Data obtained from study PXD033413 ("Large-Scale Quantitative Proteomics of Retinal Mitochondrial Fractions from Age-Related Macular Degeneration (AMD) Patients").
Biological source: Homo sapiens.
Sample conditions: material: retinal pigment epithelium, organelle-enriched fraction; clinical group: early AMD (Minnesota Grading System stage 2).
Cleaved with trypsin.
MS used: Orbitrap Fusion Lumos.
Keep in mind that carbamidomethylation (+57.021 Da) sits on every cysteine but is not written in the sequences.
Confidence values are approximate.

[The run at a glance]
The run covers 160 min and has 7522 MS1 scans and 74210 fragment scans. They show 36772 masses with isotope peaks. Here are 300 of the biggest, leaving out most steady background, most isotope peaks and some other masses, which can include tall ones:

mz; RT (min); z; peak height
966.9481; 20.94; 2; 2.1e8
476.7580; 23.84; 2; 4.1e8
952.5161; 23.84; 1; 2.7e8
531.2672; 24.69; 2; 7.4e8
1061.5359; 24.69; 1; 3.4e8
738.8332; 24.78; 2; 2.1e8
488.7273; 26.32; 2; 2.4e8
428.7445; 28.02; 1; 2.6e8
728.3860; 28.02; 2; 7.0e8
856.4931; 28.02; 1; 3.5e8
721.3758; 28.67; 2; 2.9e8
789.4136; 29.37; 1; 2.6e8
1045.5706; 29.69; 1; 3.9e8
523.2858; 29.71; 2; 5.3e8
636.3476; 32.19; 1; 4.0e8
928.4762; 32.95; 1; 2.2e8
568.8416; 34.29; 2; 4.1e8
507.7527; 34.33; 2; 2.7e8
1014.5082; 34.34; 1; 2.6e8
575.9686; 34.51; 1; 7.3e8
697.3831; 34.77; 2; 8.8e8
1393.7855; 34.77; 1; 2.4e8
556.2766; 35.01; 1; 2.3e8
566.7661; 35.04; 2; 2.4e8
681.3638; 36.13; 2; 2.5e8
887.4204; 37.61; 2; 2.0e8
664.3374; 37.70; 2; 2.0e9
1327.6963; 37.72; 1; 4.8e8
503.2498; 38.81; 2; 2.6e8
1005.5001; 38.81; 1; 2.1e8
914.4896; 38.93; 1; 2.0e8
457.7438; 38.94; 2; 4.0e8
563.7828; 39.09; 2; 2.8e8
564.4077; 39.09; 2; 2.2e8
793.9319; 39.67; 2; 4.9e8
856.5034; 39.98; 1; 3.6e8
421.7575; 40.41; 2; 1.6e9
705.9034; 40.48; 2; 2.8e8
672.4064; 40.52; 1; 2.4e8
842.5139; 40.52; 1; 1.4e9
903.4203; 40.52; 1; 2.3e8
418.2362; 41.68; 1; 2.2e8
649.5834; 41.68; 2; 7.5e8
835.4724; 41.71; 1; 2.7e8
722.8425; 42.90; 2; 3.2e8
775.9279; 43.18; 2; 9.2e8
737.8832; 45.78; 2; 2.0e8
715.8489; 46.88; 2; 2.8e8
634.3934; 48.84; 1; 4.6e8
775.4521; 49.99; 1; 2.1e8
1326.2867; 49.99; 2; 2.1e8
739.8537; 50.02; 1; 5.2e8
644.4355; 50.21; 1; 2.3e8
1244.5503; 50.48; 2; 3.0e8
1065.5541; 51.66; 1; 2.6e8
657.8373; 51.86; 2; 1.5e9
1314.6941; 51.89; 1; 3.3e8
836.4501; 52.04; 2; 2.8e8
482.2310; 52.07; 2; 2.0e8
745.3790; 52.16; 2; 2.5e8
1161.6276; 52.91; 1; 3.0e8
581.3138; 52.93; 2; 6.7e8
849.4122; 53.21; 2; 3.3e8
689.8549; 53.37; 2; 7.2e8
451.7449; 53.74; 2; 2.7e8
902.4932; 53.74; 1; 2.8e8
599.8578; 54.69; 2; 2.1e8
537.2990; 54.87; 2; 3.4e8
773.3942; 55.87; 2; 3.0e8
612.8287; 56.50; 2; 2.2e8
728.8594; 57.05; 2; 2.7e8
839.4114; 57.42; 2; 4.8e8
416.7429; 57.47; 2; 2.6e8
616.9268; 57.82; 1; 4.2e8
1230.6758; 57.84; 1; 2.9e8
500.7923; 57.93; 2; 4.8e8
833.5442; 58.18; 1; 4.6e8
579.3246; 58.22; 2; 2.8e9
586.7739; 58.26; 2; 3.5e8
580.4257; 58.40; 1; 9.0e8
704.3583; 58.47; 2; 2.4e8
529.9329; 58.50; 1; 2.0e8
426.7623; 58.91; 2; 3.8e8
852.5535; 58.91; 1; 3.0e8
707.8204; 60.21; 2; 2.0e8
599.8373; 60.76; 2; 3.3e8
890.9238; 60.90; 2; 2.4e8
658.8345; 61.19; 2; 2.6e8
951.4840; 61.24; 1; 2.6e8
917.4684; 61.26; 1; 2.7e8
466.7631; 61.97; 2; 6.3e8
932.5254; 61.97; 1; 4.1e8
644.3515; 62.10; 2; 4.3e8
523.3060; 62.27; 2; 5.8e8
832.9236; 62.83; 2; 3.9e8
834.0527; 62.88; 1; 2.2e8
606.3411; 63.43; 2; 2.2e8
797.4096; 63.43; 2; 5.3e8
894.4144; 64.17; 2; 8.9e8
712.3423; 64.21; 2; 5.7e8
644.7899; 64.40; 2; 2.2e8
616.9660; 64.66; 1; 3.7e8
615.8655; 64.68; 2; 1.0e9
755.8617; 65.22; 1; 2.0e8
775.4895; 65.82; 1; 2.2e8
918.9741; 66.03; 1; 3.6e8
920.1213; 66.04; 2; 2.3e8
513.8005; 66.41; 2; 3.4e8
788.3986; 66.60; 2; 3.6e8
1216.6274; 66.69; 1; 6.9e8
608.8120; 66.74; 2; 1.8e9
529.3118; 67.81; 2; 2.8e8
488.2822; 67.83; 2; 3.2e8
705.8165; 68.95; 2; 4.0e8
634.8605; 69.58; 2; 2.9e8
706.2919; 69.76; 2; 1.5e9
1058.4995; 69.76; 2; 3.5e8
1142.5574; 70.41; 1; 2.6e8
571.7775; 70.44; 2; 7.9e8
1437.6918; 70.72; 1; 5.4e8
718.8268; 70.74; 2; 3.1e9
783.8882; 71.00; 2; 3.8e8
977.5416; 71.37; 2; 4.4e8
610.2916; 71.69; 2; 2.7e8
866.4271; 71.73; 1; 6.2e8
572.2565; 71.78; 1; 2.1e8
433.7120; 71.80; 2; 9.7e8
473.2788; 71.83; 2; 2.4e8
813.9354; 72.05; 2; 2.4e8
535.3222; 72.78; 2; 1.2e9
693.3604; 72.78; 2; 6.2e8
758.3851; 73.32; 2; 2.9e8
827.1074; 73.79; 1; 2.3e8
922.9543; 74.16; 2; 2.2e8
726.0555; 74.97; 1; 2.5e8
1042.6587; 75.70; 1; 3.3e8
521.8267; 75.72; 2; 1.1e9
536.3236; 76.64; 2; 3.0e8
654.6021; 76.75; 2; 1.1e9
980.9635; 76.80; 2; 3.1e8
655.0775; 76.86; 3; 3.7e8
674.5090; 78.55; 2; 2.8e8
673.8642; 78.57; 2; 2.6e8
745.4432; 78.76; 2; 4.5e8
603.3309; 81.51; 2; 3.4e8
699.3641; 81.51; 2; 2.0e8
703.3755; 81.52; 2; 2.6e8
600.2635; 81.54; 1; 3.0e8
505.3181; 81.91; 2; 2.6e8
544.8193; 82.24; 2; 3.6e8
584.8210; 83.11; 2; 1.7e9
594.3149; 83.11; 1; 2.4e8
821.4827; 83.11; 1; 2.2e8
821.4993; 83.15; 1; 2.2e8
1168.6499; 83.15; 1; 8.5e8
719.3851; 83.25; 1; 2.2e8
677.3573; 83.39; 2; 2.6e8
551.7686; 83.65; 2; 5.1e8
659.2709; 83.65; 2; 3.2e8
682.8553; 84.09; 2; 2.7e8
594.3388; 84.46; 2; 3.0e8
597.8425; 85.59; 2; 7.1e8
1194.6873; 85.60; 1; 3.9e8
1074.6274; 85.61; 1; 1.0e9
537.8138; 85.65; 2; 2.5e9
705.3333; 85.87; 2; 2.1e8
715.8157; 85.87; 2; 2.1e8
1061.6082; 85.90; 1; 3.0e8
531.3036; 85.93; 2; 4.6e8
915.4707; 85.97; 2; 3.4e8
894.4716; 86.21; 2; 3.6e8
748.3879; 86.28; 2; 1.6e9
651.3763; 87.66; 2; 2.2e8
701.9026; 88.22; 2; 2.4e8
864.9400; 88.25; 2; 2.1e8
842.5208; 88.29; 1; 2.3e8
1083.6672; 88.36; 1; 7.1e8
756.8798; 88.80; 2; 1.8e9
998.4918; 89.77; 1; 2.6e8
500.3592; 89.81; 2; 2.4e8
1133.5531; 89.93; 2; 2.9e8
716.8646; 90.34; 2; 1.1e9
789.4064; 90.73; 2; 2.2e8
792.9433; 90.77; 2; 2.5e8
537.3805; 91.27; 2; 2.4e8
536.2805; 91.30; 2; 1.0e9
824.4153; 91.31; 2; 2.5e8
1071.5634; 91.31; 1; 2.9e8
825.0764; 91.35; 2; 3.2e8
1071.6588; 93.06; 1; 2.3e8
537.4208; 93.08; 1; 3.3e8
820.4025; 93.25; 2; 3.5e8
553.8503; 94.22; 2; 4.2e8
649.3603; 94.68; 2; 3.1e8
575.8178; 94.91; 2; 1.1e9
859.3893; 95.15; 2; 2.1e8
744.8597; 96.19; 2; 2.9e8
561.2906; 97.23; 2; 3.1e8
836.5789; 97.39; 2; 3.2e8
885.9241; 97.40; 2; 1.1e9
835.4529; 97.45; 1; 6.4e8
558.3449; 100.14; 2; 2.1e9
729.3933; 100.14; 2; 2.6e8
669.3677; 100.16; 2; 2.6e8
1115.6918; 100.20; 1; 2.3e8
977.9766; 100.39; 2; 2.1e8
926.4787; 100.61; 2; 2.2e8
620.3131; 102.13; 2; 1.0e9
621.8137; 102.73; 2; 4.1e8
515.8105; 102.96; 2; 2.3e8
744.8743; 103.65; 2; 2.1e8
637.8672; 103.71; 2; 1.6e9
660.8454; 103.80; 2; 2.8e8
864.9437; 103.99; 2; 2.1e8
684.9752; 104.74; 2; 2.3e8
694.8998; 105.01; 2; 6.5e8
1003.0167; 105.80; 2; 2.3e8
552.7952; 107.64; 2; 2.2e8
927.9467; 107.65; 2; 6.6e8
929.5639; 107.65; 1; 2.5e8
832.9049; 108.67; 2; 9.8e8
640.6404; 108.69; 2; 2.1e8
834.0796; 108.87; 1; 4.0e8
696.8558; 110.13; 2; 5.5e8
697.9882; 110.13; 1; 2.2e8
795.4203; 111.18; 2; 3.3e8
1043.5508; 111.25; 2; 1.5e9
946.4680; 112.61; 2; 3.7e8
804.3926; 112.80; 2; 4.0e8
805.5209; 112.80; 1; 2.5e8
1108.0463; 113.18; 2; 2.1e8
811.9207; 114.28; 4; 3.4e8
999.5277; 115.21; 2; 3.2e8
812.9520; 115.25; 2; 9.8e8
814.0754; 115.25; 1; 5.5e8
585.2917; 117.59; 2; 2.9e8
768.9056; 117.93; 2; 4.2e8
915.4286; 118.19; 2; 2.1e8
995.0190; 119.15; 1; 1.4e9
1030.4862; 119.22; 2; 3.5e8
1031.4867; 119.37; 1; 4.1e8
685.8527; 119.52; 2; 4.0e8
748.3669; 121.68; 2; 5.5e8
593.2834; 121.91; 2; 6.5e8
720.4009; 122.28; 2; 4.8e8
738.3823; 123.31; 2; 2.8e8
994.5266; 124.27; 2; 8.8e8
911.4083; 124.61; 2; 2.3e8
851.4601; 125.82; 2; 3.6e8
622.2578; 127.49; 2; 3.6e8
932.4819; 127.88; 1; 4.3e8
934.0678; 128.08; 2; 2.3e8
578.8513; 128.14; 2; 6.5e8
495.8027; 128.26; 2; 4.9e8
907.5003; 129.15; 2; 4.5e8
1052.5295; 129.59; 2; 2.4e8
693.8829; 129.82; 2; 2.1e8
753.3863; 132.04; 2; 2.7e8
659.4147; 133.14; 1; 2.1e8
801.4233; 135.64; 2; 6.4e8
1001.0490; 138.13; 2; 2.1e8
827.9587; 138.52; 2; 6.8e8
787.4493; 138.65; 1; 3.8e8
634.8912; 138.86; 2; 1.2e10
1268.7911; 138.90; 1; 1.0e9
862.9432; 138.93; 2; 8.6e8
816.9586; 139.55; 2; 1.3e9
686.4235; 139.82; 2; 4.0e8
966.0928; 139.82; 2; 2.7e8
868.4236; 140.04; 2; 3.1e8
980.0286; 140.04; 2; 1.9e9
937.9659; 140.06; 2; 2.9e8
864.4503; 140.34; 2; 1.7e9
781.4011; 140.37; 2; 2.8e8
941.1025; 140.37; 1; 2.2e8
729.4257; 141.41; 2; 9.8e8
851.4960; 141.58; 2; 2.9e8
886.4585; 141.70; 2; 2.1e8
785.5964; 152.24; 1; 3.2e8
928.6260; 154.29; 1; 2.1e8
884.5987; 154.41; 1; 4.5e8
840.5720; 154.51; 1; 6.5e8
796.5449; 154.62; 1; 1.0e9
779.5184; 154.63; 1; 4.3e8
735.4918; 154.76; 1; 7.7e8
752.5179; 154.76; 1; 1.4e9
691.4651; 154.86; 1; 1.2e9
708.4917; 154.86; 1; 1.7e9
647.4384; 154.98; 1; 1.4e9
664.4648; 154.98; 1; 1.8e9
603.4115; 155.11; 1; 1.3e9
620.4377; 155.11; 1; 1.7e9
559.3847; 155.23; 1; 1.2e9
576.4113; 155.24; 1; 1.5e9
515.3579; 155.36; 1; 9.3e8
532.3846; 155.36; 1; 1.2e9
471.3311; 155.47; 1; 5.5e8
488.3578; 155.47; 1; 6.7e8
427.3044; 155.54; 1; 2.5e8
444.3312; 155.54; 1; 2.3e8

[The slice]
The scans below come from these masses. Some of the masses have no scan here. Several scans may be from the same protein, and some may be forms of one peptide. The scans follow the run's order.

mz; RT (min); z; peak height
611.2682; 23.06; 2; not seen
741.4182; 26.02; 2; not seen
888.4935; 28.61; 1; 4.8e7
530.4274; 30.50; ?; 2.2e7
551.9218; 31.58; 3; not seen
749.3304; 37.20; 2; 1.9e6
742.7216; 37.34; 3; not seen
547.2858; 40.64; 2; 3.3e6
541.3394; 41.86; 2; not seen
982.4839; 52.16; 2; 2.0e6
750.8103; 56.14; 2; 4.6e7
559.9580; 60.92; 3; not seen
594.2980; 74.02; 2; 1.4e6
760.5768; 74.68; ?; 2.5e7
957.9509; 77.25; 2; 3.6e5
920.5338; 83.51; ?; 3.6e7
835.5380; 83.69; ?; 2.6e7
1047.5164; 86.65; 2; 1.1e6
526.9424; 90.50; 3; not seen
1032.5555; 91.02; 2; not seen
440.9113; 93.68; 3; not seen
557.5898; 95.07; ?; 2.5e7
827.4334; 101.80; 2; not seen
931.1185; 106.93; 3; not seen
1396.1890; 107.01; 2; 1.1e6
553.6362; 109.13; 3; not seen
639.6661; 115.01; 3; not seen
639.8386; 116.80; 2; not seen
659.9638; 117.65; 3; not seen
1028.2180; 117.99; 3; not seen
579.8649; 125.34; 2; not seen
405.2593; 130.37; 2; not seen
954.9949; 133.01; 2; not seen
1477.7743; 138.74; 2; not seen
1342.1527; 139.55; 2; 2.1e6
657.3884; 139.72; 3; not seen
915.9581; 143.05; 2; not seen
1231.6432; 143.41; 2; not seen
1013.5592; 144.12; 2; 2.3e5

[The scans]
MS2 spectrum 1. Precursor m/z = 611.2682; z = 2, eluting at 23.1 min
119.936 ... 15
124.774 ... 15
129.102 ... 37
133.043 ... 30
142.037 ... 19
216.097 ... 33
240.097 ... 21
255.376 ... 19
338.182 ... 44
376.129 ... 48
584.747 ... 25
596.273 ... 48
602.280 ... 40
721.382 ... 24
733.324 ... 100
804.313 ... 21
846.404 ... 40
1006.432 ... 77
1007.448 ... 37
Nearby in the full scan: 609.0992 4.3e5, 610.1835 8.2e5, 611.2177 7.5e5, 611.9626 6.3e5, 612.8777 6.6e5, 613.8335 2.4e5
Best candidate: SQCLHEEYR, 0.99
Source protein: Very-long-chain 3-oxoacyl-CoA reductase (HSD17B12, Q53GQ0)
Peaks accounted for:
338.182: y2
596.273: y4
733.324: y5
846.404: y6
1006.432: y7
216.097: b2
376.129: b3
133.043: imm. C(cam)

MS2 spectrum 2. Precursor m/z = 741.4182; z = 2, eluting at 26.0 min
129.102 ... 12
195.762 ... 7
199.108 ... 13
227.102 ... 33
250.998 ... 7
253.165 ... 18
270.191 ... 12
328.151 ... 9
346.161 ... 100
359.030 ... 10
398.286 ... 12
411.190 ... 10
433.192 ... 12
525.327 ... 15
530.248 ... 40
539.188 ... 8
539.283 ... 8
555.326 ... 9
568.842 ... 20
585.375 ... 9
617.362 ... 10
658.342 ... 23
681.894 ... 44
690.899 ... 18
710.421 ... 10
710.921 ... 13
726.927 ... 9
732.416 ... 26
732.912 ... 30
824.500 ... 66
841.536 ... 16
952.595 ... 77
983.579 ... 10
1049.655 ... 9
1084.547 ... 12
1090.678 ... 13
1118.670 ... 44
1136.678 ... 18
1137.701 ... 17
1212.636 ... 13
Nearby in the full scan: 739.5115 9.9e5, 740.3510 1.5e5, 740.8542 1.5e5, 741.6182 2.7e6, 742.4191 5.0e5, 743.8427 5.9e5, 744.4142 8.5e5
Best candidate: IRKPTLDKPSPET, 0.99
Source protein: Very-long-chain 3-oxoacyl-CoA reductase (HSD17B12, Q53GQ0)
Peaks accounted for:
346.161: y3
433.192: y4
530.248: y5
658.342: y6
1084.547: y10
1212.636: y11
270.191: b2
398.286: b3
824.500: b7
952.595: b8
1049.655: b9
525.327: b9²⁺
1136.678: b10
568.842: b10²⁺
617.362: b11²⁺
681.894: b12²⁺
328.151: y3-H2O
253.165: b2-NH3
1118.670: b10-H2O
732.416: p-H2O²⁺
732.912: p-NH3²⁺
199.108: int(PT)
227.102: int(PE)
411.190: int(PSPE)

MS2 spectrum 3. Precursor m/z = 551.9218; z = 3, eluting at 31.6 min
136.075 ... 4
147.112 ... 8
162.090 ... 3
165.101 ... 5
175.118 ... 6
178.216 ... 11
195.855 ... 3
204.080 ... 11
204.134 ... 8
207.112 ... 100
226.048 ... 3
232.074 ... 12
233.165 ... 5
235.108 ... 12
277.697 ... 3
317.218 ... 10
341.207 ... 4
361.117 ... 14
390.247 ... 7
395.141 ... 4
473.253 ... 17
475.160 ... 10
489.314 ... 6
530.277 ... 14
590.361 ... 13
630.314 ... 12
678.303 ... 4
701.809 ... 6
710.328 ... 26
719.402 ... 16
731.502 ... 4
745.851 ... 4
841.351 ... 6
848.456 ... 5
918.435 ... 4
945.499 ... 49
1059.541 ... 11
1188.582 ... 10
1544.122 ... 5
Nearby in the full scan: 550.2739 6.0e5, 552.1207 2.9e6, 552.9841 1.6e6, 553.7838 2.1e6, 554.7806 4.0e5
Best candidate: SFCAENPEETVSKR, 0.99
Source protein: Arrestin-C (ARR3, P36575)
Peaks accounted for:
175.118: y1
390.247: y3
489.314: y4
590.361: y5
719.402: y6
848.456: y7
945.499: y8
473.253: y8²⁺
1059.541: y9
530.277: y9²⁺
1188.582: y10
630.314: y11²⁺
710.328: y12²⁺
235.108: b2
395.141: b3
701.809: y12-NH3²⁺
207.112: a2
204.080: int(CA-CO)
232.074: int(CA)
361.117: int(CAE)
475.160: int(CAEN)

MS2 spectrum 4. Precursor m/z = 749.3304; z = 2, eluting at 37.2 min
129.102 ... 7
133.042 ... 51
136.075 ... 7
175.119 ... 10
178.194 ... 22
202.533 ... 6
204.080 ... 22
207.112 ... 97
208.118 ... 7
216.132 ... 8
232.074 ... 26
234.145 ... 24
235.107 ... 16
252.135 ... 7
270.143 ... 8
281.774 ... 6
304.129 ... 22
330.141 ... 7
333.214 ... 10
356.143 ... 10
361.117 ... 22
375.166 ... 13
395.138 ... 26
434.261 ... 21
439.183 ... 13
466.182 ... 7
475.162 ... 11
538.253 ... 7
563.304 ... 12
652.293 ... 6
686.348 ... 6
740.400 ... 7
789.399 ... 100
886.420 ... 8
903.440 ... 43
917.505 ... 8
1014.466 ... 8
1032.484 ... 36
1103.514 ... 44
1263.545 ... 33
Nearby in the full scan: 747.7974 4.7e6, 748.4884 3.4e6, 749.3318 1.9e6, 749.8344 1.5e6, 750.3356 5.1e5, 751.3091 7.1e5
Against scan 3, the neutral mass is about 156.10 Da lighter. Shared peaks include that scan's b2 and b3. Moved by the same mass: scan 3's y3 to 234.145 (y2 here), y4 to 333.214 (y3 here), y5 to 434.261 (y4 here), y6 to 563.304 (y5 here), y8 to 789.399 (y7 here).
Best candidate: SFCAENPEETVSK, 0.99
Source protein: Arrestin-C (ARR3, P36575)
Peaks accounted for:
234.145: y2
333.214: y3
434.261: y4
563.304: y5
789.399: y7
903.440: y8
1032.484: y9
1103.514: y10
1263.545: y11
235.107: b2
395.138: b3
129.102: y1-H2O
216.132: y2-H2O
886.420: y8-NH3
1014.466: y9-H2O
207.112: a2
204.080: int(CA-CO)
232.074: int(CA)
356.143: int(PEE)
361.117: int(CAE)
475.162: int(CAEN)
133.042: imm. C(cam)
208.118: a2 iso1

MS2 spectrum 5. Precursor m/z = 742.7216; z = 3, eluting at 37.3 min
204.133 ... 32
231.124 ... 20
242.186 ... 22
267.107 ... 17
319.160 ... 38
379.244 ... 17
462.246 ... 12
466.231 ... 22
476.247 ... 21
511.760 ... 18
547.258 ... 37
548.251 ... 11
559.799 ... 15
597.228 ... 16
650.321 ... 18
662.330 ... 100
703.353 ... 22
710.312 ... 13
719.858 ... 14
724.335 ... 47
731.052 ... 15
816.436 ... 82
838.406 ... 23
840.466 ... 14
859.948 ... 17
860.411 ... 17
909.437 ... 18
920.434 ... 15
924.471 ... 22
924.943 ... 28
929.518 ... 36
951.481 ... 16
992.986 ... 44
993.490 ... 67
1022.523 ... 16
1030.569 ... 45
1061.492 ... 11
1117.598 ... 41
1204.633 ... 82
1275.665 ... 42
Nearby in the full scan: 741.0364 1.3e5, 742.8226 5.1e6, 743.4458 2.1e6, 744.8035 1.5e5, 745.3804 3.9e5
Best candidate: LKHEDTNLASSTIIRPGMDK, 0.99
Source protein: Arrestin-C (ARR3, P36575)
Peaks accounted for:
547.258: y5
703.353: y6
816.436: y7
929.518: y8
1030.569: y9
1117.598: y10
1204.633: y11
1275.665: y12
859.948: y16²⁺
924.471: y17²⁺
992.986: y18²⁺
662.330: y18³⁺
242.186: b2
379.244: b3
838.406: b7
951.481: b8
476.247: b8²⁺
1022.523: b9
511.760: b9²⁺
840.466: b15²⁺
267.107: int(HE)
993.490: y18²⁺ iso1

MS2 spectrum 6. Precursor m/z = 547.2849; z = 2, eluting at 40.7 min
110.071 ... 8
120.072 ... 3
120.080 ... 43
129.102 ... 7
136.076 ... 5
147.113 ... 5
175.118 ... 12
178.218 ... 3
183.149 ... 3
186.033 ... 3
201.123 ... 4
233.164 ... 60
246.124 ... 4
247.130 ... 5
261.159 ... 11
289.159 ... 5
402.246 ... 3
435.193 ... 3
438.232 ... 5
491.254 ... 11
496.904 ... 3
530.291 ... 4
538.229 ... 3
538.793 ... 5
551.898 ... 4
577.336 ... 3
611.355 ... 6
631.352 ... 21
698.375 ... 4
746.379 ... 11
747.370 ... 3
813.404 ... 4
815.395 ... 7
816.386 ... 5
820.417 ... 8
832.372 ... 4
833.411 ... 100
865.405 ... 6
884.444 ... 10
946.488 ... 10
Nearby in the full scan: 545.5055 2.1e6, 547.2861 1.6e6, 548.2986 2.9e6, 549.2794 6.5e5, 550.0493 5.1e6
Best candidate: FLSDTQLNR, 0.99
Source protein: GATOR2 complex protein MIOS (MIOS, Q9NXC5)
Peaks accounted for:
175.118: y1
289.159: y2
402.246: y3
631.352: y5
746.379: y6
833.411: y7
946.488: y8
261.159: b2
815.395: y7-H2O
816.386: y7-NH3
233.164: a2
201.123: int(LS)
120.080: imm. F

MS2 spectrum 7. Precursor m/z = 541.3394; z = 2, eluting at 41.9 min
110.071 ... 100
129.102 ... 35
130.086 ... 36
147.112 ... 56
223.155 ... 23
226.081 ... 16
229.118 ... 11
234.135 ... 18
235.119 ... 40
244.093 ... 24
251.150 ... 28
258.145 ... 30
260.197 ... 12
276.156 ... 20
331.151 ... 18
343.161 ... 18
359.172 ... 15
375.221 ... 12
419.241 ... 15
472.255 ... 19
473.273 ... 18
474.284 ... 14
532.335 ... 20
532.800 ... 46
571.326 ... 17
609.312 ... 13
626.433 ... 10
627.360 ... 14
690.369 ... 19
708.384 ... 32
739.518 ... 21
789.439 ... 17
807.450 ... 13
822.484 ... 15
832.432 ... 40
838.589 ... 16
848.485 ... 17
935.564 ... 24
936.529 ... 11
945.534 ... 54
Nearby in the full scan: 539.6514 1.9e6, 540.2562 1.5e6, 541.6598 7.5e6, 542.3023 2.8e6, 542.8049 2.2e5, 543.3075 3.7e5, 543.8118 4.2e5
Best candidate: ENVIRPILK, 0.99
Source protein: Mitochondrial disaggregase (CLPB, Q9H078)
Peaks accounted for:
147.112: y1
260.197: y2
626.433: y5
739.518: y6
838.589: y7
244.093: b2
343.161: b3
822.484: b7
935.564: b8
129.102: y1-H2O
130.086: y1-NH3
226.081: b2-H2O
532.335: p-H2O²⁺
Apparently also in the isolation window: HPNFLVVEK (2+, m/z 541.80): b2 235.119, y2 276.156, y3 375.221, b5 609.312, b6 708.384, b7 807.450, y7 848.485, y8 945.534

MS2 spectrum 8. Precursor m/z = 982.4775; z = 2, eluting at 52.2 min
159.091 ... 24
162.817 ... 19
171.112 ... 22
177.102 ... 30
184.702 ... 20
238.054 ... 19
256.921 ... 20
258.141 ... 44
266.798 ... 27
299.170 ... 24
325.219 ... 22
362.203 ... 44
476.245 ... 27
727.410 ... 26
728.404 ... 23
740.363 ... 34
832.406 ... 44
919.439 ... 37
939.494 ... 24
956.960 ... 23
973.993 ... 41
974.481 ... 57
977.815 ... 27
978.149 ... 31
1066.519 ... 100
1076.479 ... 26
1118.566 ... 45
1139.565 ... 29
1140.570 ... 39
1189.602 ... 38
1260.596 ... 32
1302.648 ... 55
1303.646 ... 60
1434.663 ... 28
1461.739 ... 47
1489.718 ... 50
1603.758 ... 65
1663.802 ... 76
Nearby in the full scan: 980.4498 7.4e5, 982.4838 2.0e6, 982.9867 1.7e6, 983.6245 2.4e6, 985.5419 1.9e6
Best candidate: AVTELGRPDAEYWNSQK, 0.90
Source protein: HLA class II histocompatibility antigen, DRB1 beta chain (HLA-DRB1, P01911) (or a close relative)
Peaks accounted for:
362.203: y3
476.245: y4
171.112: b2
727.410: b7
939.494: b9
1139.565: b11
1302.648: b12
258.141: y2-NH3
159.091: imm. W
1140.570: b11 iso1
1303.646: b12 iso1

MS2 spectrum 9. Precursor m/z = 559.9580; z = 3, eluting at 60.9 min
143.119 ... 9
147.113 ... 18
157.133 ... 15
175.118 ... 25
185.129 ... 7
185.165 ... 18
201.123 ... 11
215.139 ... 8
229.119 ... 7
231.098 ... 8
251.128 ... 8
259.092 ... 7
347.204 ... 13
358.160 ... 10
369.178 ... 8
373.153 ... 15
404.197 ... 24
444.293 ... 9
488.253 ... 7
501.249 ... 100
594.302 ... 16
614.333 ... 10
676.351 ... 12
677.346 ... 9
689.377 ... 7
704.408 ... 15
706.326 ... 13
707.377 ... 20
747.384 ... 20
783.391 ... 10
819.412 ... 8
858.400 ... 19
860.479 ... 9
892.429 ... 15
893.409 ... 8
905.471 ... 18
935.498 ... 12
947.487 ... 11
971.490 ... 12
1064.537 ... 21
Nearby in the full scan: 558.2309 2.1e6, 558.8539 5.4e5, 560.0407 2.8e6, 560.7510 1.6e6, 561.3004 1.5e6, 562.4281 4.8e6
Best candidate: IATGHNIIDELPPCK, 0.99
Source protein: Synaptophysin-like protein 1 (SYPL1, Q16563)
Peaks accounted for:
147.113: y1
404.197: y3
501.249: y4
251.128: y4²⁺
614.333: y5
858.400: y7
971.490: y8
747.384: y13²⁺
185.129: b2
594.302: b6
707.377: b7
935.498: b9
1064.537: b10
689.377: b7-H2O
157.133: a2
201.123: int(ID-CO)
229.119: int(ID)
358.160: int(IDE)

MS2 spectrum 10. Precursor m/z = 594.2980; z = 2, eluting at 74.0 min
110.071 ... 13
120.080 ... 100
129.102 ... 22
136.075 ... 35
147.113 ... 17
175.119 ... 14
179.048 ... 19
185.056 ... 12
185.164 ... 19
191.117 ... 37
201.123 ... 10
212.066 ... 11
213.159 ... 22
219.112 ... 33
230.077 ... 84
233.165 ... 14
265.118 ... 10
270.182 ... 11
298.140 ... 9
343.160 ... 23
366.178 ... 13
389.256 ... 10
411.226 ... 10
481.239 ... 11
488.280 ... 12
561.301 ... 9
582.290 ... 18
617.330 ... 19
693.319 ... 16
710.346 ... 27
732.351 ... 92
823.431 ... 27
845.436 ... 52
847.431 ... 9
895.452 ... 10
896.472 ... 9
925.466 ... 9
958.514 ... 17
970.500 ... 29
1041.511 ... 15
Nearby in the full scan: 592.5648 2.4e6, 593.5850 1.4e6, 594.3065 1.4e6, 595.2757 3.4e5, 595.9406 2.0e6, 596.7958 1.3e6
Best candidate: DNLIDEELAR, 0.99
Source protein: Cyclic nucleotide-gated channel alpha-3 (CNGA3, Q16281)
Peaks accounted for:
175.119: y1
488.280: y4
617.330: y5
732.351: y6
845.436: y7
958.514: y8
230.077: b2
343.160: b3
212.066: b2-H2O

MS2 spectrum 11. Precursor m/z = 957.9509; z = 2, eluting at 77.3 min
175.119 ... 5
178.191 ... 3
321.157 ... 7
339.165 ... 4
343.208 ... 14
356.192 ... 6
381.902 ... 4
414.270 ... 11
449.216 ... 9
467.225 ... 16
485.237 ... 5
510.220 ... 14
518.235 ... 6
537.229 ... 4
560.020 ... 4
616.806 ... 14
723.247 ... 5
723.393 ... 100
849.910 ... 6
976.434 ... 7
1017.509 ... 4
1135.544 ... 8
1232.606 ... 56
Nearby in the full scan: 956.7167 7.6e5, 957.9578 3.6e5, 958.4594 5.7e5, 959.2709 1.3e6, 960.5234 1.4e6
Best candidate: [+42.0106]-SSPGPSQPPAEDPPWPAR, 0.90
Source protein: Cytochrome P450 2U1 (CYP2U1, Q7Z449)
Peaks accounted for:
175.119: y1
343.208: y3
723.393: y6
1135.544: y10
1232.606: y11
616.806: y11²⁺
849.910: y16²⁺
537.229: b6-H2O
339.165: int(SPGP)
467.225: int(PGPSQ)
510.220: int(PPAED)

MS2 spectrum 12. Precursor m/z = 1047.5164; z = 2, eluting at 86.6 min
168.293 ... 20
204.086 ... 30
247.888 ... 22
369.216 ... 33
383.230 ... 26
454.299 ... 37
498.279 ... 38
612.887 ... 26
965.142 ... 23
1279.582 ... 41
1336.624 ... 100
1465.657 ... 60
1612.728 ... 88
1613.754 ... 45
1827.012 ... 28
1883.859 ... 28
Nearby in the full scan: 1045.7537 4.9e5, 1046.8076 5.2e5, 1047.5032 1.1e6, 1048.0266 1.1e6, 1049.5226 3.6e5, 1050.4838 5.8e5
Best candidate: LPTAVFEGPSFGYTEHSVR, 0.90
Source protein: Dystrobrevin beta (DTNB, O60941)
Peaks accounted for:
498.279: y4
1279.582: y11
1336.624: y12
1465.657: y13
1612.728: y14
1883.859: y17
383.230: b4

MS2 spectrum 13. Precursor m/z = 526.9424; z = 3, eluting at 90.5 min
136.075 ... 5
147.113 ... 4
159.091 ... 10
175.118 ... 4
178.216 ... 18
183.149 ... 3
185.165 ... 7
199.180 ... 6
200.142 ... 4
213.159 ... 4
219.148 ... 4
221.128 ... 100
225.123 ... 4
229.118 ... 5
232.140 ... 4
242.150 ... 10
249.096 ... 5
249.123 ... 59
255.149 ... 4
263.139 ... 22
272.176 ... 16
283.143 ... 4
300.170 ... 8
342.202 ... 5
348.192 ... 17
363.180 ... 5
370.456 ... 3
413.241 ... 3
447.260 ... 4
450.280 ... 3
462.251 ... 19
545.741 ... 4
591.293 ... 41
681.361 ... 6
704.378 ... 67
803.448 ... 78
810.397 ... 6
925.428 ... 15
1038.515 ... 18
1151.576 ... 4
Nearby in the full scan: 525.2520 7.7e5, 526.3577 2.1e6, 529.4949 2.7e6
Best candidate: LQWLLDESFKGDK, 0.90
Source protein: Endoplasmic reticulum aminopeptidase 1 (ERAP1, Q9NZ08)
Peaks accounted for:
147.113: y1
447.260: y4
681.361: y6
810.397: y7
925.428: y8
1038.515: y9
1151.576: y10
242.150: b2
225.123: b2-NH3
159.091: imm. W
Apparently also in the isolation window: TFVLEVMGR (2+, m/z 526.28): y1 175.118, y2 232.140, b2 249.123, b3 348.192, y3 363.180, y4 462.251, y5 591.293, y6 704.378, y7 803.448

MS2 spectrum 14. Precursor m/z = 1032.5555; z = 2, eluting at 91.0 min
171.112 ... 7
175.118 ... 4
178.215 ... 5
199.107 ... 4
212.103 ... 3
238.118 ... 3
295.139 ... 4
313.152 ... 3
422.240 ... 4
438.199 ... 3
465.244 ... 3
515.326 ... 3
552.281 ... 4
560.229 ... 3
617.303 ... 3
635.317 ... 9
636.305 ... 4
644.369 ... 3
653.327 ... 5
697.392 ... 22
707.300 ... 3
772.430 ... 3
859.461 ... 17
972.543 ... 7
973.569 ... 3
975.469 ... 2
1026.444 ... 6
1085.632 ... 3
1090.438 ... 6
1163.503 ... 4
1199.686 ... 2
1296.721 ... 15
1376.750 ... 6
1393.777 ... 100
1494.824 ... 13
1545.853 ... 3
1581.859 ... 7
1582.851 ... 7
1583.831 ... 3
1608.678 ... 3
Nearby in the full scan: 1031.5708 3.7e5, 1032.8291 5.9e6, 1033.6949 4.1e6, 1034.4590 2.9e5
Best candidate: GLGGPTSTPPNLISQEQLVR, 0.99
Source protein: Glycerol-3-phosphate acyltransferase 1, mitochondrial (GPAM, Q9HCL2)
Peaks accounted for:
175.118: y1
515.326: y4
644.369: y5
772.430: y6
859.461: y7
972.543: y8
1085.632: y9
1296.721: y11
1393.777: y12
697.392: y12²⁺
1494.824: y13
1581.859: y14
171.112: b2
1376.750: y12-NH3
465.244: b6-H2O
552.281: b7-H2O
653.327: b8-H2O
199.107: int(PT)
212.103: int(PN)
313.152: int(GGPT)
422.240: int(PPNL)
1582.851: y14 iso1

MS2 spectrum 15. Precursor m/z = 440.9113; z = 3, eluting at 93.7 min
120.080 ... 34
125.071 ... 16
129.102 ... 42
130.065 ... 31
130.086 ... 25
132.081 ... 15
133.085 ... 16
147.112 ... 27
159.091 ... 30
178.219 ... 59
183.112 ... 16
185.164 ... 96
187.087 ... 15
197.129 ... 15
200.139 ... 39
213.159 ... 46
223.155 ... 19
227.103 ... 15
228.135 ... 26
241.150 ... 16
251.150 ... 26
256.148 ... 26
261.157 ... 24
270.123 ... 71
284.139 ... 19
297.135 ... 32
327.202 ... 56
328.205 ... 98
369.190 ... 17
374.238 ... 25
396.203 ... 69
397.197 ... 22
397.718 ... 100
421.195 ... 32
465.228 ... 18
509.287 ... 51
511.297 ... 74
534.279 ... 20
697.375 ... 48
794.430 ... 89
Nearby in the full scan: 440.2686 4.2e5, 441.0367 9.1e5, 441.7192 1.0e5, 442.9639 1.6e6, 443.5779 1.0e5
Best candidate: QWVIPWHLNK, 0.99
Source protein: Large ribosomal subunit protein uL29m (MRPL47, Q9HD33)
Peaks accounted for:
147.112: y1
261.157: y2
374.238: y3
511.297: y4
697.375: y5
794.430: y6
397.718: y6²⁺
129.102: y1-H2O
130.086: y1-NH3
297.135: b2-H2O
396.203: b3-H2O
509.287: b4-H2O
421.195: int(PWH)
534.279: int(IPWH)
159.091: imm. W

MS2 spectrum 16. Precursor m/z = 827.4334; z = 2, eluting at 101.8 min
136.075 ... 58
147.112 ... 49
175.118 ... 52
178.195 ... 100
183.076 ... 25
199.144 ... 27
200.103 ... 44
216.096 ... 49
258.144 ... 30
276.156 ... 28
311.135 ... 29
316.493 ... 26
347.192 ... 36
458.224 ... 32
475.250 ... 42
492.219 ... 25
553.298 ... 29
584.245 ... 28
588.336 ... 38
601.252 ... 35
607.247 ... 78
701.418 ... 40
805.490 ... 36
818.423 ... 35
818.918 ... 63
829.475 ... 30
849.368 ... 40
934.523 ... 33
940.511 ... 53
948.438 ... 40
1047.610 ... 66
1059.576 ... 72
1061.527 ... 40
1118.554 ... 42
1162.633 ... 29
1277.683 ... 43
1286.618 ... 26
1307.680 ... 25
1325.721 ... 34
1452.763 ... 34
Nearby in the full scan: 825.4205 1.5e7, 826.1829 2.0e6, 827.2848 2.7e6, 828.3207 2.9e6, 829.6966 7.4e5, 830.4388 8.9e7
Best candidate: YGRDDLEVIGLTFR, 0.99
Source protein: Arrestin-C (ARR3, P36575)
Peaks accounted for:
175.118: y1
805.490: y7
934.523: y8
1047.610: y9
1162.633: y10
1277.683: y11
492.219: b4
607.247: b5
849.368: b7
948.438: b8
1061.527: b9
1118.554: b10
818.423: p-H2O²⁺
818.918: p-NH3²⁺
136.075: imm. Y

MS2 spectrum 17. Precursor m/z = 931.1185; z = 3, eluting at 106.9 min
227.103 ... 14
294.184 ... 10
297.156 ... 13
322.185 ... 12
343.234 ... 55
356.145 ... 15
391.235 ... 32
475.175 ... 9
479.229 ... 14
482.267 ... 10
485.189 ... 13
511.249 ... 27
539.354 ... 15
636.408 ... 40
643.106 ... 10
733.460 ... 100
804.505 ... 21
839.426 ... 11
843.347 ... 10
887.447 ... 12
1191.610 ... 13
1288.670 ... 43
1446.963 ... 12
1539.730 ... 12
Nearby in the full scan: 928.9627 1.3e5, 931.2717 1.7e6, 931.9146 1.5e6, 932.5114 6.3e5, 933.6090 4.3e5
Best candidate: QSVNVESILGNSCDPEEEAPPPVPVK, 0.90
Source protein: Phosphoprotein associated with glycosphingolipid-enriched microdomains 1 (PAG1, Q9NWQ8)
Peaks accounted for:
343.234: y3
539.354: y5
636.408: y6
733.460: y7
804.505: y8
1191.610: y11
1288.670: y12
297.156: b3-H2O
511.249: b5-NH3
839.426: b8-H2O
227.103: int(PE)
356.145: int(PEE)
391.235: int(PPPV)
485.189: int(PEEE)

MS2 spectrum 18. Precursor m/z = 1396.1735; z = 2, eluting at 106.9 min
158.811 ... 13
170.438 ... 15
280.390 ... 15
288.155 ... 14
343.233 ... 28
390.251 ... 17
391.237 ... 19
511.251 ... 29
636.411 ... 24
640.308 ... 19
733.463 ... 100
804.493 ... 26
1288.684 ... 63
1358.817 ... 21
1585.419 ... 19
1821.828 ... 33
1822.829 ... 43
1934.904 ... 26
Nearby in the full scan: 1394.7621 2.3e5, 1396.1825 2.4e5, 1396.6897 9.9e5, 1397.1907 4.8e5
The same neutral mass as scan 17, in a different charge state and at about the same time. Recurring here: that scan's y3, y6, y7, y8 and y12.
Best candidate: QSVNVESILGNSCDPEEEAPPPVPVK, 0.90
Source protein: Phosphoprotein associated with glycosphingolipid-enriched microdomains 1 (PAG1, Q9NWQ8)
Peaks accounted for:
343.233: y3
636.411: y6
733.463: y7
804.493: y8
1288.684: y12
1821.828: y17
1934.904: y18
511.251: b5-NH3
391.237: int(PPPV)
1822.829: y17 iso1

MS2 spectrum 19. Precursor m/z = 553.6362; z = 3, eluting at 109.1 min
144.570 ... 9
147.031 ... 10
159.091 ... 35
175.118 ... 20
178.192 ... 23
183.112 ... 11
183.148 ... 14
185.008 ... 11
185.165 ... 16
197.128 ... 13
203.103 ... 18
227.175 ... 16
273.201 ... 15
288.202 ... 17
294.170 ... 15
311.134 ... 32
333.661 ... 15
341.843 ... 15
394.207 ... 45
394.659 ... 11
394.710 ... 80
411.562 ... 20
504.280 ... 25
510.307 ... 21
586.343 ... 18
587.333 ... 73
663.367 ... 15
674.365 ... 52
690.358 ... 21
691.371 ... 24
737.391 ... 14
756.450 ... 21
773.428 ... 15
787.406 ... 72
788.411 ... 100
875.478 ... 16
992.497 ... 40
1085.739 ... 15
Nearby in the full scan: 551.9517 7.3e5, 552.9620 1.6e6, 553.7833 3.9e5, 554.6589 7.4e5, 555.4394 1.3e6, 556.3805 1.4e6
Best candidate: ILQEMVATVSPAMIR, 0.90
Source protein: Glycerol-3-phosphate acyltransferase 1, mitochondrial (GPAM, Q9HCL2)
Peaks accounted for:
175.118: y1
288.202: y2
587.333: y5
294.170: y5²⁺
674.365: y6
773.428: y7
227.175: b2

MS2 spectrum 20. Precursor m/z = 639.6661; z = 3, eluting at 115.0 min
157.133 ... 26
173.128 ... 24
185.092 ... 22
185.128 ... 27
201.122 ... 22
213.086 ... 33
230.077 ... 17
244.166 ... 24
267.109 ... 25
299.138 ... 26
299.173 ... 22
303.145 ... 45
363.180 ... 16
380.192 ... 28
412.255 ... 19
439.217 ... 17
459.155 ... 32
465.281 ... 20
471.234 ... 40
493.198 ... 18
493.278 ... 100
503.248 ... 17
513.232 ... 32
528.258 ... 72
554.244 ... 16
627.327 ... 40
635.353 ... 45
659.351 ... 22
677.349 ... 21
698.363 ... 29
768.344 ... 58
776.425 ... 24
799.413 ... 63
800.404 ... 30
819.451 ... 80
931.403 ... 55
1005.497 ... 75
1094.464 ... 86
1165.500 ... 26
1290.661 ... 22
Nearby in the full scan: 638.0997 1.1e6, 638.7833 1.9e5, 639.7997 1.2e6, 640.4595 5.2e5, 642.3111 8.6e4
Best candidate: HELLPSVNDITAVGPAHF, 0.99
Source protein: Serum paraoxonase/arylesterase 2 (PON2, Q15165)
Peaks accounted for:
303.145: y2
471.234: y4
528.258: y5
627.327: y6
698.363: y7
799.413: y8
267.109: b2
380.192: b3
493.278: b4
677.349: b6
776.425: b7
1005.497: b9
503.248: b9²⁺
1290.661: b12
659.351: b6-H2O
465.281: a4
185.092: int(PS)
230.077: int(ND)
363.180: int(GPAH)
513.232: int(PSVND)

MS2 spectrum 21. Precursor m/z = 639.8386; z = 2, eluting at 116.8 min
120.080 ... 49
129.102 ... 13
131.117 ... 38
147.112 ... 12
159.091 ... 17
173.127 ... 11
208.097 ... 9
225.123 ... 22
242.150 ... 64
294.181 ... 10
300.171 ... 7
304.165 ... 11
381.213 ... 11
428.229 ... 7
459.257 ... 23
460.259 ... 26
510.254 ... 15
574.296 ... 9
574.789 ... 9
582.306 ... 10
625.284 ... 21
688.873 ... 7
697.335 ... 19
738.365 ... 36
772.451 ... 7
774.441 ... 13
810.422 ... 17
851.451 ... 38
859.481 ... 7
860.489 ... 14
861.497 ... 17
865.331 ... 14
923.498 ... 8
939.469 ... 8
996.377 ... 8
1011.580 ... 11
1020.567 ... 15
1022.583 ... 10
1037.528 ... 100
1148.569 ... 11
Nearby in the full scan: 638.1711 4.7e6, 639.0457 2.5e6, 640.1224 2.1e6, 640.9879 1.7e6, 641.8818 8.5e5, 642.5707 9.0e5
Against scan 13, the neutral mass is about 300.14 Da lighter. The peaks in common include that scan's b2 and y1. Shifted by that mass: that scan's y6 to 381.213 (y3 here), y7 to 510.254 (y4 here), y8 to 625.284 (y5 here), y9 to 738.365 (y6 here), y10 to 851.451 (y7 here).
Best candidate: LQWLLDESFK, 0.99
Source protein: Endoplasmic reticulum aminopeptidase 1 (ERAP1, Q9NZ08)
Peaks accounted for:
147.112: y1
294.181: y2
381.213: y3
510.254: y4
625.284: y5
738.365: y6
851.451: y7
1037.528: y8
242.150: b2
428.229: b3
129.102: y1-H2O
1148.569: y9-NH3
574.296: y9-H2O²⁺
574.789: y9-NH3²⁺
225.123: b2-NH3
300.171: int(WL)
120.080: imm. F
159.091: imm. W

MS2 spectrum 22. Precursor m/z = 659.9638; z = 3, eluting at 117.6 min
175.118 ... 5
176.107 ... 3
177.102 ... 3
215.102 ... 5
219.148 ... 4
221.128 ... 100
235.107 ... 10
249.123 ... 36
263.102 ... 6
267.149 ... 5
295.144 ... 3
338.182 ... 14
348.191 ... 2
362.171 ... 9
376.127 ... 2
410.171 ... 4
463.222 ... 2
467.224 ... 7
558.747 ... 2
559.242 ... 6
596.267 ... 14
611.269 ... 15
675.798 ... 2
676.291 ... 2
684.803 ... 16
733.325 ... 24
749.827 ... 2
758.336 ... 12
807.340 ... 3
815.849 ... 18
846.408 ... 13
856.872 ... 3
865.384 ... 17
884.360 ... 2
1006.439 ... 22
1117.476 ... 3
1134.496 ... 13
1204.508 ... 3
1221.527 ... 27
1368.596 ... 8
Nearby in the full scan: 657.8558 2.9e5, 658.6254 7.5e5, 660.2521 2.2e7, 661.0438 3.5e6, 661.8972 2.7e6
Against scan 1, this peptide measures about 756.35 Da heavier. Recurring here: that scan's y2, y4, y5, y6 and y7.
Best candidate: TFVDFFSQCLHEEYR, 0.99
Source protein: Very-long-chain 3-oxoacyl-CoA reductase (HSD17B12, Q53GQ0)
Peaks accounted for:
175.118: y1
338.182: y2
467.224: y3
596.267: y4
733.325: y5
846.408: y6
1006.439: y7
1134.496: y8
1221.527: y9
611.269: y9²⁺
1368.596: y10
684.803: y10²⁺
758.336: y11²⁺
815.849: y12²⁺
865.384: y13²⁺
249.123: b2
348.191: b3
463.222: b4
1117.476: y8-NH3
558.747: y8-H2O²⁺
559.242: y8-NH3²⁺
1204.508: y9-NH3
675.798: y10-H2O²⁺
676.291: y10-NH3²⁺
749.827: y11-NH3²⁺
807.340: y12-NH3²⁺
856.872: y13-NH3²⁺
221.128: a2
215.102: int(VD)
235.107: int(FS)
263.102: int(DF)
267.149: int(FF-CO)
295.144: int(FF)
362.171: int(FVD)
376.127: int(SQC)
410.171: int(DFF)

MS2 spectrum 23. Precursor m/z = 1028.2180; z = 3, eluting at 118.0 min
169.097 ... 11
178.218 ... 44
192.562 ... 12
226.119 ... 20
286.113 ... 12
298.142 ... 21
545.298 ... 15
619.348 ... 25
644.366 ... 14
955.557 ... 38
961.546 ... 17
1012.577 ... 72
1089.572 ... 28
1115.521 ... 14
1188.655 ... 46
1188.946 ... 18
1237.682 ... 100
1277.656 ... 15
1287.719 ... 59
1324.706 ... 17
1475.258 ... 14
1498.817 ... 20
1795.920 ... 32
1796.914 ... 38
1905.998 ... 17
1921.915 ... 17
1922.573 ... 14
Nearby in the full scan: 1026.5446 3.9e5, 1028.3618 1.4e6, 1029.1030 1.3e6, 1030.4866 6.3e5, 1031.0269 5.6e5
Best candidate: KDLYVQTLQVVPAESSSPQGPLTVLQER, 0.90
Source protein: Arrestin-C (ARR3, P36575)
Peaks accounted for:
545.298: y4
644.366: y5
955.557: y8
1012.577: y9
1237.682: y11
1324.706: y12
1795.920: y17
619.348: b5
961.546: b8
1089.572: b9
1188.655: b10
1287.719: b11
226.119: b2-H2O
169.097: int(PA)
1796.914: y17 iso1

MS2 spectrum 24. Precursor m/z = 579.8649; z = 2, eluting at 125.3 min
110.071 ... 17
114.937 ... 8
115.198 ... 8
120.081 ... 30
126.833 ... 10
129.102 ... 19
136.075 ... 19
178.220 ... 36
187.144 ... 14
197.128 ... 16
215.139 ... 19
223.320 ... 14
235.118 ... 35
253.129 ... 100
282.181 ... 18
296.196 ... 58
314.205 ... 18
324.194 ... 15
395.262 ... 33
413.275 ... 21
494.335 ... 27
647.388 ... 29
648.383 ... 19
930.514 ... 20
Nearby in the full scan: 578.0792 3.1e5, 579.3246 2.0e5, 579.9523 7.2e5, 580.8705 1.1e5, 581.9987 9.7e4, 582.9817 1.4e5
Best candidate: LTVVVPLAIPH, 0.99
Source protein: Cytochrome P450 2U1 (CYP2U1, Q7Z449)
Peaks accounted for:
253.129: y2
647.388: y6
324.194: y6²⁺
215.139: b2
314.205: b3
413.275: b4
235.118: y2-H2O
197.128: b2-H2O
296.196: b3-H2O
395.262: b4-H2O
494.335: b5-H2O
187.144: a2
282.181: int(PLA)
110.071: imm. H

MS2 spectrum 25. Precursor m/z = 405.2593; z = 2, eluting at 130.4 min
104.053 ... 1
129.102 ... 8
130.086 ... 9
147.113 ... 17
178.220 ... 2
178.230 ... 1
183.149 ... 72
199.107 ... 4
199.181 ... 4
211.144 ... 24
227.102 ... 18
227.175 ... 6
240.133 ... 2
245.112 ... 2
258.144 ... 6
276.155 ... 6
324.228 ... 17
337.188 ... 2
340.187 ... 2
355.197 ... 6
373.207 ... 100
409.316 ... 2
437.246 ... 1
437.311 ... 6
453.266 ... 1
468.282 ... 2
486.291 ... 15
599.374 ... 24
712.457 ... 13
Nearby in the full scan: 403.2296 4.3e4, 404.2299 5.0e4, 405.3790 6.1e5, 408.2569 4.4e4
Best candidate: PILLPEK, 0.99
Source protein: Mannose-P-dolichol utilization defect 1 protein (MPDU1, O75352)
Peaks accounted for:
147.113: y1
276.155: y2
373.207: y3
486.291: y4
599.374: y5
712.457: y6
211.144: b2
324.228: b3
437.311: b4
129.102: y1-H2O
130.086: y1-NH3
258.144: y2-H2O
355.197: y3-H2O
468.282: y4-H2O
183.149: a2
409.316: a4
199.107: int(PE-CO)
199.181: int(IL-CO)
227.102: int(PE)
227.175: int(IL)
340.187: int(LPE)

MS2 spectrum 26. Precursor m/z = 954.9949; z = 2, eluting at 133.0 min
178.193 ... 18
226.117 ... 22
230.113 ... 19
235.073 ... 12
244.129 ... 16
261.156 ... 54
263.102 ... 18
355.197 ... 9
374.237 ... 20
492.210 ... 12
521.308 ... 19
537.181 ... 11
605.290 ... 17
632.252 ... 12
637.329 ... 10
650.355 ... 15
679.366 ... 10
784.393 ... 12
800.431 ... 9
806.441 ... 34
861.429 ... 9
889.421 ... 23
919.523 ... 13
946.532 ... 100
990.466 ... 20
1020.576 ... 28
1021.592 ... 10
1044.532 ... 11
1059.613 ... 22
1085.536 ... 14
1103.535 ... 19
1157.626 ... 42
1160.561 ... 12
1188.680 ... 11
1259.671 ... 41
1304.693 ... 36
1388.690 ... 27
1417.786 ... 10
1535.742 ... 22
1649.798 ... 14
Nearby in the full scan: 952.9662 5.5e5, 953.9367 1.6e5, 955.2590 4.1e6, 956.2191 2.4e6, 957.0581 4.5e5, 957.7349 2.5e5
Best candidate: FDTQLFHTIGVEFLNK, 0.99
Source protein: Ras-related protein Rab-9A (RAB9A, P51151)
Peaks accounted for:
261.156: y2
374.237: y3
521.308: y4
650.355: y5
806.441: y7
919.523: y8
1020.576: y9
1157.626: y10
1304.693: y11
1417.786: y12
263.102: b2
492.210: b4
605.290: b5
889.421: b7
990.466: b8
1103.535: b9
1160.561: b10
1388.690: b12
1535.742: b13
244.129: y2-NH3
1085.536: b9-H2O
861.429: a7
230.113: int(TQ)

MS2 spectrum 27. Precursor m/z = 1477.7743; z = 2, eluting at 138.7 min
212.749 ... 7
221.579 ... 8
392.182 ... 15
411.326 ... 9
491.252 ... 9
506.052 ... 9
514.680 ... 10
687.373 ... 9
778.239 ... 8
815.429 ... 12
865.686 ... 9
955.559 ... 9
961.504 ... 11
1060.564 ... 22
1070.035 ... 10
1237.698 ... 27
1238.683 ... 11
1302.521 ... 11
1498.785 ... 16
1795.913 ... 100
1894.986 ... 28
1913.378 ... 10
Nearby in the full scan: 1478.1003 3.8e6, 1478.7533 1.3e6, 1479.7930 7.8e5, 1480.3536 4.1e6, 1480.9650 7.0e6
Compared with scan 23, this peptide measures about 128.10 Da lighter. The peaks in common include that scan's y8, y11 and y17. Shifted by that mass: scan 23's b5 to 491.252 (b4 here), b10 to 1060.564 (b9 here).
Best candidate: DLYVQTLQVVPAESSSPQGPLTVLQER, 0.90
Source protein: Arrestin-C (ARR3, P36575)
Peaks accounted for:
955.559: y8
1237.698: y11
1498.785: y14
1795.913: y17
1894.986: y18
392.182: b3
491.252: b4
961.504: b8
1060.564: b9
815.429: b7-H2O
1238.683: b11-H2O

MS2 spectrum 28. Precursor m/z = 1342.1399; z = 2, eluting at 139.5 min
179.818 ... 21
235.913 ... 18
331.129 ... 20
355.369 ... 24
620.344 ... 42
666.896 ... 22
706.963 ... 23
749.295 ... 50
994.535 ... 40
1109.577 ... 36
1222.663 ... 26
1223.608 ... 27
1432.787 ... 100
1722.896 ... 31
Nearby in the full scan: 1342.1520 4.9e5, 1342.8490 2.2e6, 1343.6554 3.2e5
Best candidate: QDSTAPSSTSSSDPILDFNISLAMAK, 0.60
Source protein: Na(+)/H(+) exchange regulatory cofactor NHE-RF1 (NHERF1, O14745), if the peptide is right
Peaks accounted for:
620.344: y6
994.535: y9
1109.577: y10
1222.663: y11
1432.787: y13
331.129: b3

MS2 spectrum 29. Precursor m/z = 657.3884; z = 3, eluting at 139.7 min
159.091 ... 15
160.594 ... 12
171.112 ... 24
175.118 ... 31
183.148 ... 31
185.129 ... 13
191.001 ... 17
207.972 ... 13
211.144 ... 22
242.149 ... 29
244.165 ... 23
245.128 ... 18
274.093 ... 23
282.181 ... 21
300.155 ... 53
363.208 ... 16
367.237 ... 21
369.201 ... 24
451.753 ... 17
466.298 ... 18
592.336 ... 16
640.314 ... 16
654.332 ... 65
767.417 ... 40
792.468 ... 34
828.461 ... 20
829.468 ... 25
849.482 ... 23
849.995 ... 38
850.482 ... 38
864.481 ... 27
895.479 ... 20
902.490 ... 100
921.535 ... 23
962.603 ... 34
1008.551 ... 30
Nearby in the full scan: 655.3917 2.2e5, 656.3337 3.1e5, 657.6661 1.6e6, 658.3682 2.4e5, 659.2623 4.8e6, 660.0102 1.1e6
Best candidate: LPALGLGVLQLQLGLDGHR, 0.90
Source protein: Alpha-mannosidase 2x (MAN2A2, P49641)
Peaks accounted for:
175.118: y1
369.201: y3
654.332: y6
767.417: y7
895.479: y8
1008.551: y9
211.144: b2
282.181: b3
962.603: b10
183.148: a2
242.149: int(ALG)

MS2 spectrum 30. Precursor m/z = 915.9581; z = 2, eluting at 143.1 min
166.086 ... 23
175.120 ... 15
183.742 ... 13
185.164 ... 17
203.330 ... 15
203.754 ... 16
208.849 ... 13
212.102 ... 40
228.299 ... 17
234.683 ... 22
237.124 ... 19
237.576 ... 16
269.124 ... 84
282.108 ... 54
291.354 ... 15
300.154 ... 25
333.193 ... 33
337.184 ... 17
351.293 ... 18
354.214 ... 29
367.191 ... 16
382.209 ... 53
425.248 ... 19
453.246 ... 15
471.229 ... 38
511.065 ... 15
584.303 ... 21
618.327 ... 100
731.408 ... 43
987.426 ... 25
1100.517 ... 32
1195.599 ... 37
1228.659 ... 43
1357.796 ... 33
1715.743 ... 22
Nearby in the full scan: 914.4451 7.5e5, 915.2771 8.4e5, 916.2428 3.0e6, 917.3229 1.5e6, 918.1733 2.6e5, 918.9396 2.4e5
Best candidate: GIEAGSEDIDILPNGLAF, 0.90
Source protein: Serum paraoxonase/arylesterase 2 (PON2, Q15165)
Peaks accounted for:
166.086: y1
237.124: y2
618.327: y6
731.408: y7
300.154: b3
987.426: b10
1100.517: b11
1195.599: b12-H2O
269.124: int(PNG)
382.209: int(LPNG)
453.246: int(PNGLA)

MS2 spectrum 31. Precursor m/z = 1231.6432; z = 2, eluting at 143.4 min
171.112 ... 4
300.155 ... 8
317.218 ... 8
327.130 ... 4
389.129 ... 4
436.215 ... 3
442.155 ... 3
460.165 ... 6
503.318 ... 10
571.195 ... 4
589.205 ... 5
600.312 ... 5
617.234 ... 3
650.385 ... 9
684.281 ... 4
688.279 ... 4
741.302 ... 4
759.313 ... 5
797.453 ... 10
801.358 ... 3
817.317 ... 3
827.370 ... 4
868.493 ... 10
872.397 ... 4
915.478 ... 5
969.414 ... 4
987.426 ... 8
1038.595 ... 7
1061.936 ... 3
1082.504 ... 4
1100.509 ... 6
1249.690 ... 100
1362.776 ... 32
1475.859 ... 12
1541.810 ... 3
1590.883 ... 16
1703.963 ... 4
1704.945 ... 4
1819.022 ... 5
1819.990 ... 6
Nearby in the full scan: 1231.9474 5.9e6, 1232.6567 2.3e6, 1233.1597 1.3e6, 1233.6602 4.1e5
Relative to scan 30, this peptide measures about 631.37 Da heavier. Recurring here: scan 30's b3, b10 and b11. Moved by the same mass: that scan's y1 to 797.453 (y7 here), y2 to 868.493 (y8 here), y6 to 1249.690 (y12 here), y7 to 1362.776 (y13 here).
Best candidate: GIEAGSEDIDILPNGLAFFSVGLK, 0.99
Source protein: Serum paraoxonase/arylesterase 2 (PON2, Q15165)
Peaks accounted for:
317.218: y3
503.318: y5
650.385: y6
797.453: y7
868.493: y8
1038.595: y10
1249.690: y12
1362.776: y13
1475.859: y14
1590.883: y15
1703.963: y16
171.112: b2
300.155: b3
759.313: b8
872.397: b9
987.426: b10
1100.509: b11
741.302: b8-H2O
969.414: b10-H2O
1082.504: b11-H2O
389.129: int(GSED)
600.312: int(PNGLAF)

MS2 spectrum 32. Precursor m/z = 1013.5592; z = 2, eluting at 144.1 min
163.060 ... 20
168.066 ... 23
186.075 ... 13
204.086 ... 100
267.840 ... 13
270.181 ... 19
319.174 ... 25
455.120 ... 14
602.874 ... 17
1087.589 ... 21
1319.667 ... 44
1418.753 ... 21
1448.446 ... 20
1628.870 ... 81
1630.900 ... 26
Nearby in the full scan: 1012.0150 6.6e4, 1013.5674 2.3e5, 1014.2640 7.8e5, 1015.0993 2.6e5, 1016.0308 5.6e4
Best candidate: GLVQPLVTMEQLLWVSGR, 0.90
Source protein: Sialidase-1 (NEU1, Q99519)
Peaks accounted for:
319.174: y3
1087.589: y9
1319.667: y11
1418.753: y12
1628.870: y14
270.181: b3

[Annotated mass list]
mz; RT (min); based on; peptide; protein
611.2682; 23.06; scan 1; SQCLHEEYR; HSD17B12
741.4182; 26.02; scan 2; IRKPTLDKPSPET; HSD17B12
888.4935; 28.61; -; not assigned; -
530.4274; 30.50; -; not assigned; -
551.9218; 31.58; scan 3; SFCAENPEETVSKR; ARR3
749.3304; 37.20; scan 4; SFCAENPEETVSK; ARR3
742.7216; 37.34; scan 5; LKHEDTNLASSTIIRPGMDK; ARR3
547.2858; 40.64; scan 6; FLSDTQLNR; MIOS
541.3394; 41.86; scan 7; ENVIRPILK; CLPB
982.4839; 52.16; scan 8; AVTELGRPDAEYWNSQK; HLA-DRB1 (or a close relative)
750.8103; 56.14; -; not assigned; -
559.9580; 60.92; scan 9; IATGHNIIDELPPCK; SYPL1
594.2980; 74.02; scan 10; DNLIDEELAR; CNGA3
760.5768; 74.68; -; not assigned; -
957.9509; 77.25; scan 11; [+42.0106]-SSPGPSQPPAEDPPWPAR; CYP2U1
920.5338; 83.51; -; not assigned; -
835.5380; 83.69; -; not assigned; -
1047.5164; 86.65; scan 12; LPTAVFEGPSFGYTEHSVR; DTNB
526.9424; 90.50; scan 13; LQWLLDESFKGDK; ERAP1
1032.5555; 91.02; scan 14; GLGGPTSTPPNLISQEQLVR; GPAM
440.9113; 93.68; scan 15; QWVIPWHLNK; MRPL47
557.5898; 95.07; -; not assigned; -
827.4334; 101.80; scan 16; YGRDDLEVIGLTFR; ARR3
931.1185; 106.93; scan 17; QSVNVESILGNSCDPEEEAPPPVPVK; PAG1
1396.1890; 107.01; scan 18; QSVNVESILGNSCDPEEEAPPPVPVK; PAG1
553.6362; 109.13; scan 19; ILQEMVATVSPAMIR; GPAM
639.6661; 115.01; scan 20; HELLPSVNDITAVGPAHF; PON2
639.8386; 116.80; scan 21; LQWLLDESFK; ERAP1
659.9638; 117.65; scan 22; TFVDFFSQCLHEEYR; HSD17B12
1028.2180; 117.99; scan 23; KDLYVQTLQVVPAESSSPQGPLTVLQER; ARR3
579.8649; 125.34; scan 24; LTVVVPLAIPH; CYP2U1
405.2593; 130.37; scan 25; PILLPEK; MPDU1
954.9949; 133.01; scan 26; FDTQLFHTIGVEFLNK; RAB9A
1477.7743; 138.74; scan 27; DLYVQTLQVVPAESSSPQGPLTVLQER; ARR3
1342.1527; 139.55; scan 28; QDSTAPSSTSSSDPILDFNISLAMAK (uncertain); NHERF1, if the peptide is right
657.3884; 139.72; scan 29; LPALGLGVLQLQLGLDGHR; MAN2A2
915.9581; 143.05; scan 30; GIEAGSEDIDILPNGLAF; PON2
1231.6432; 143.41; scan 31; GIEAGSEDIDILPNGLAFFSVGLK; PON2
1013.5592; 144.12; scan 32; GLVQPLVTMEQLLWVSGR; NEU1

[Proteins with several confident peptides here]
- Scans 1, 2 and 22: 3 peptides of Very-long-chain 3-oxoacyl-CoA reductase (HSD17B12, Q53GQ0). These scans cover residues 207-221 and 242-254 of its 312 residues.
- Scans 3, 4, 5, 16, 23 and 27: 6 peptides of Arrestin-C (ARR3, P36575). These scans cover residues 59-100, 145-158 and 290-309 of its 388 residues.
- Scans 11 and 24: 2 peptides of Cytochrome P450 2U1 (CYP2U1, Q7Z449). These scans cover residues 2-19 and 413-423 of its 544 residues.
- Scans 13 and 21: 2 peptides of Endoplasmic reticulum aminopeptidase 1 (ERAP1, Q9NZ08). These scans cover residues 814-826 of its 941 residues.
- Scans 14 and 19: 2 peptides of Glycerol-3-phosphate acyltransferase 1, mitochondrial (GPAM, Q9HCL2). These scans cover residues 173-187 and 598-617 of its 828 residues.
- Scans 20, 30 and 31: 3 peptides of Serum paraoxonase/arylesterase 2 (PON2, Q15165). These scans cover residues 47-70 and 160-177 of its 354 residues.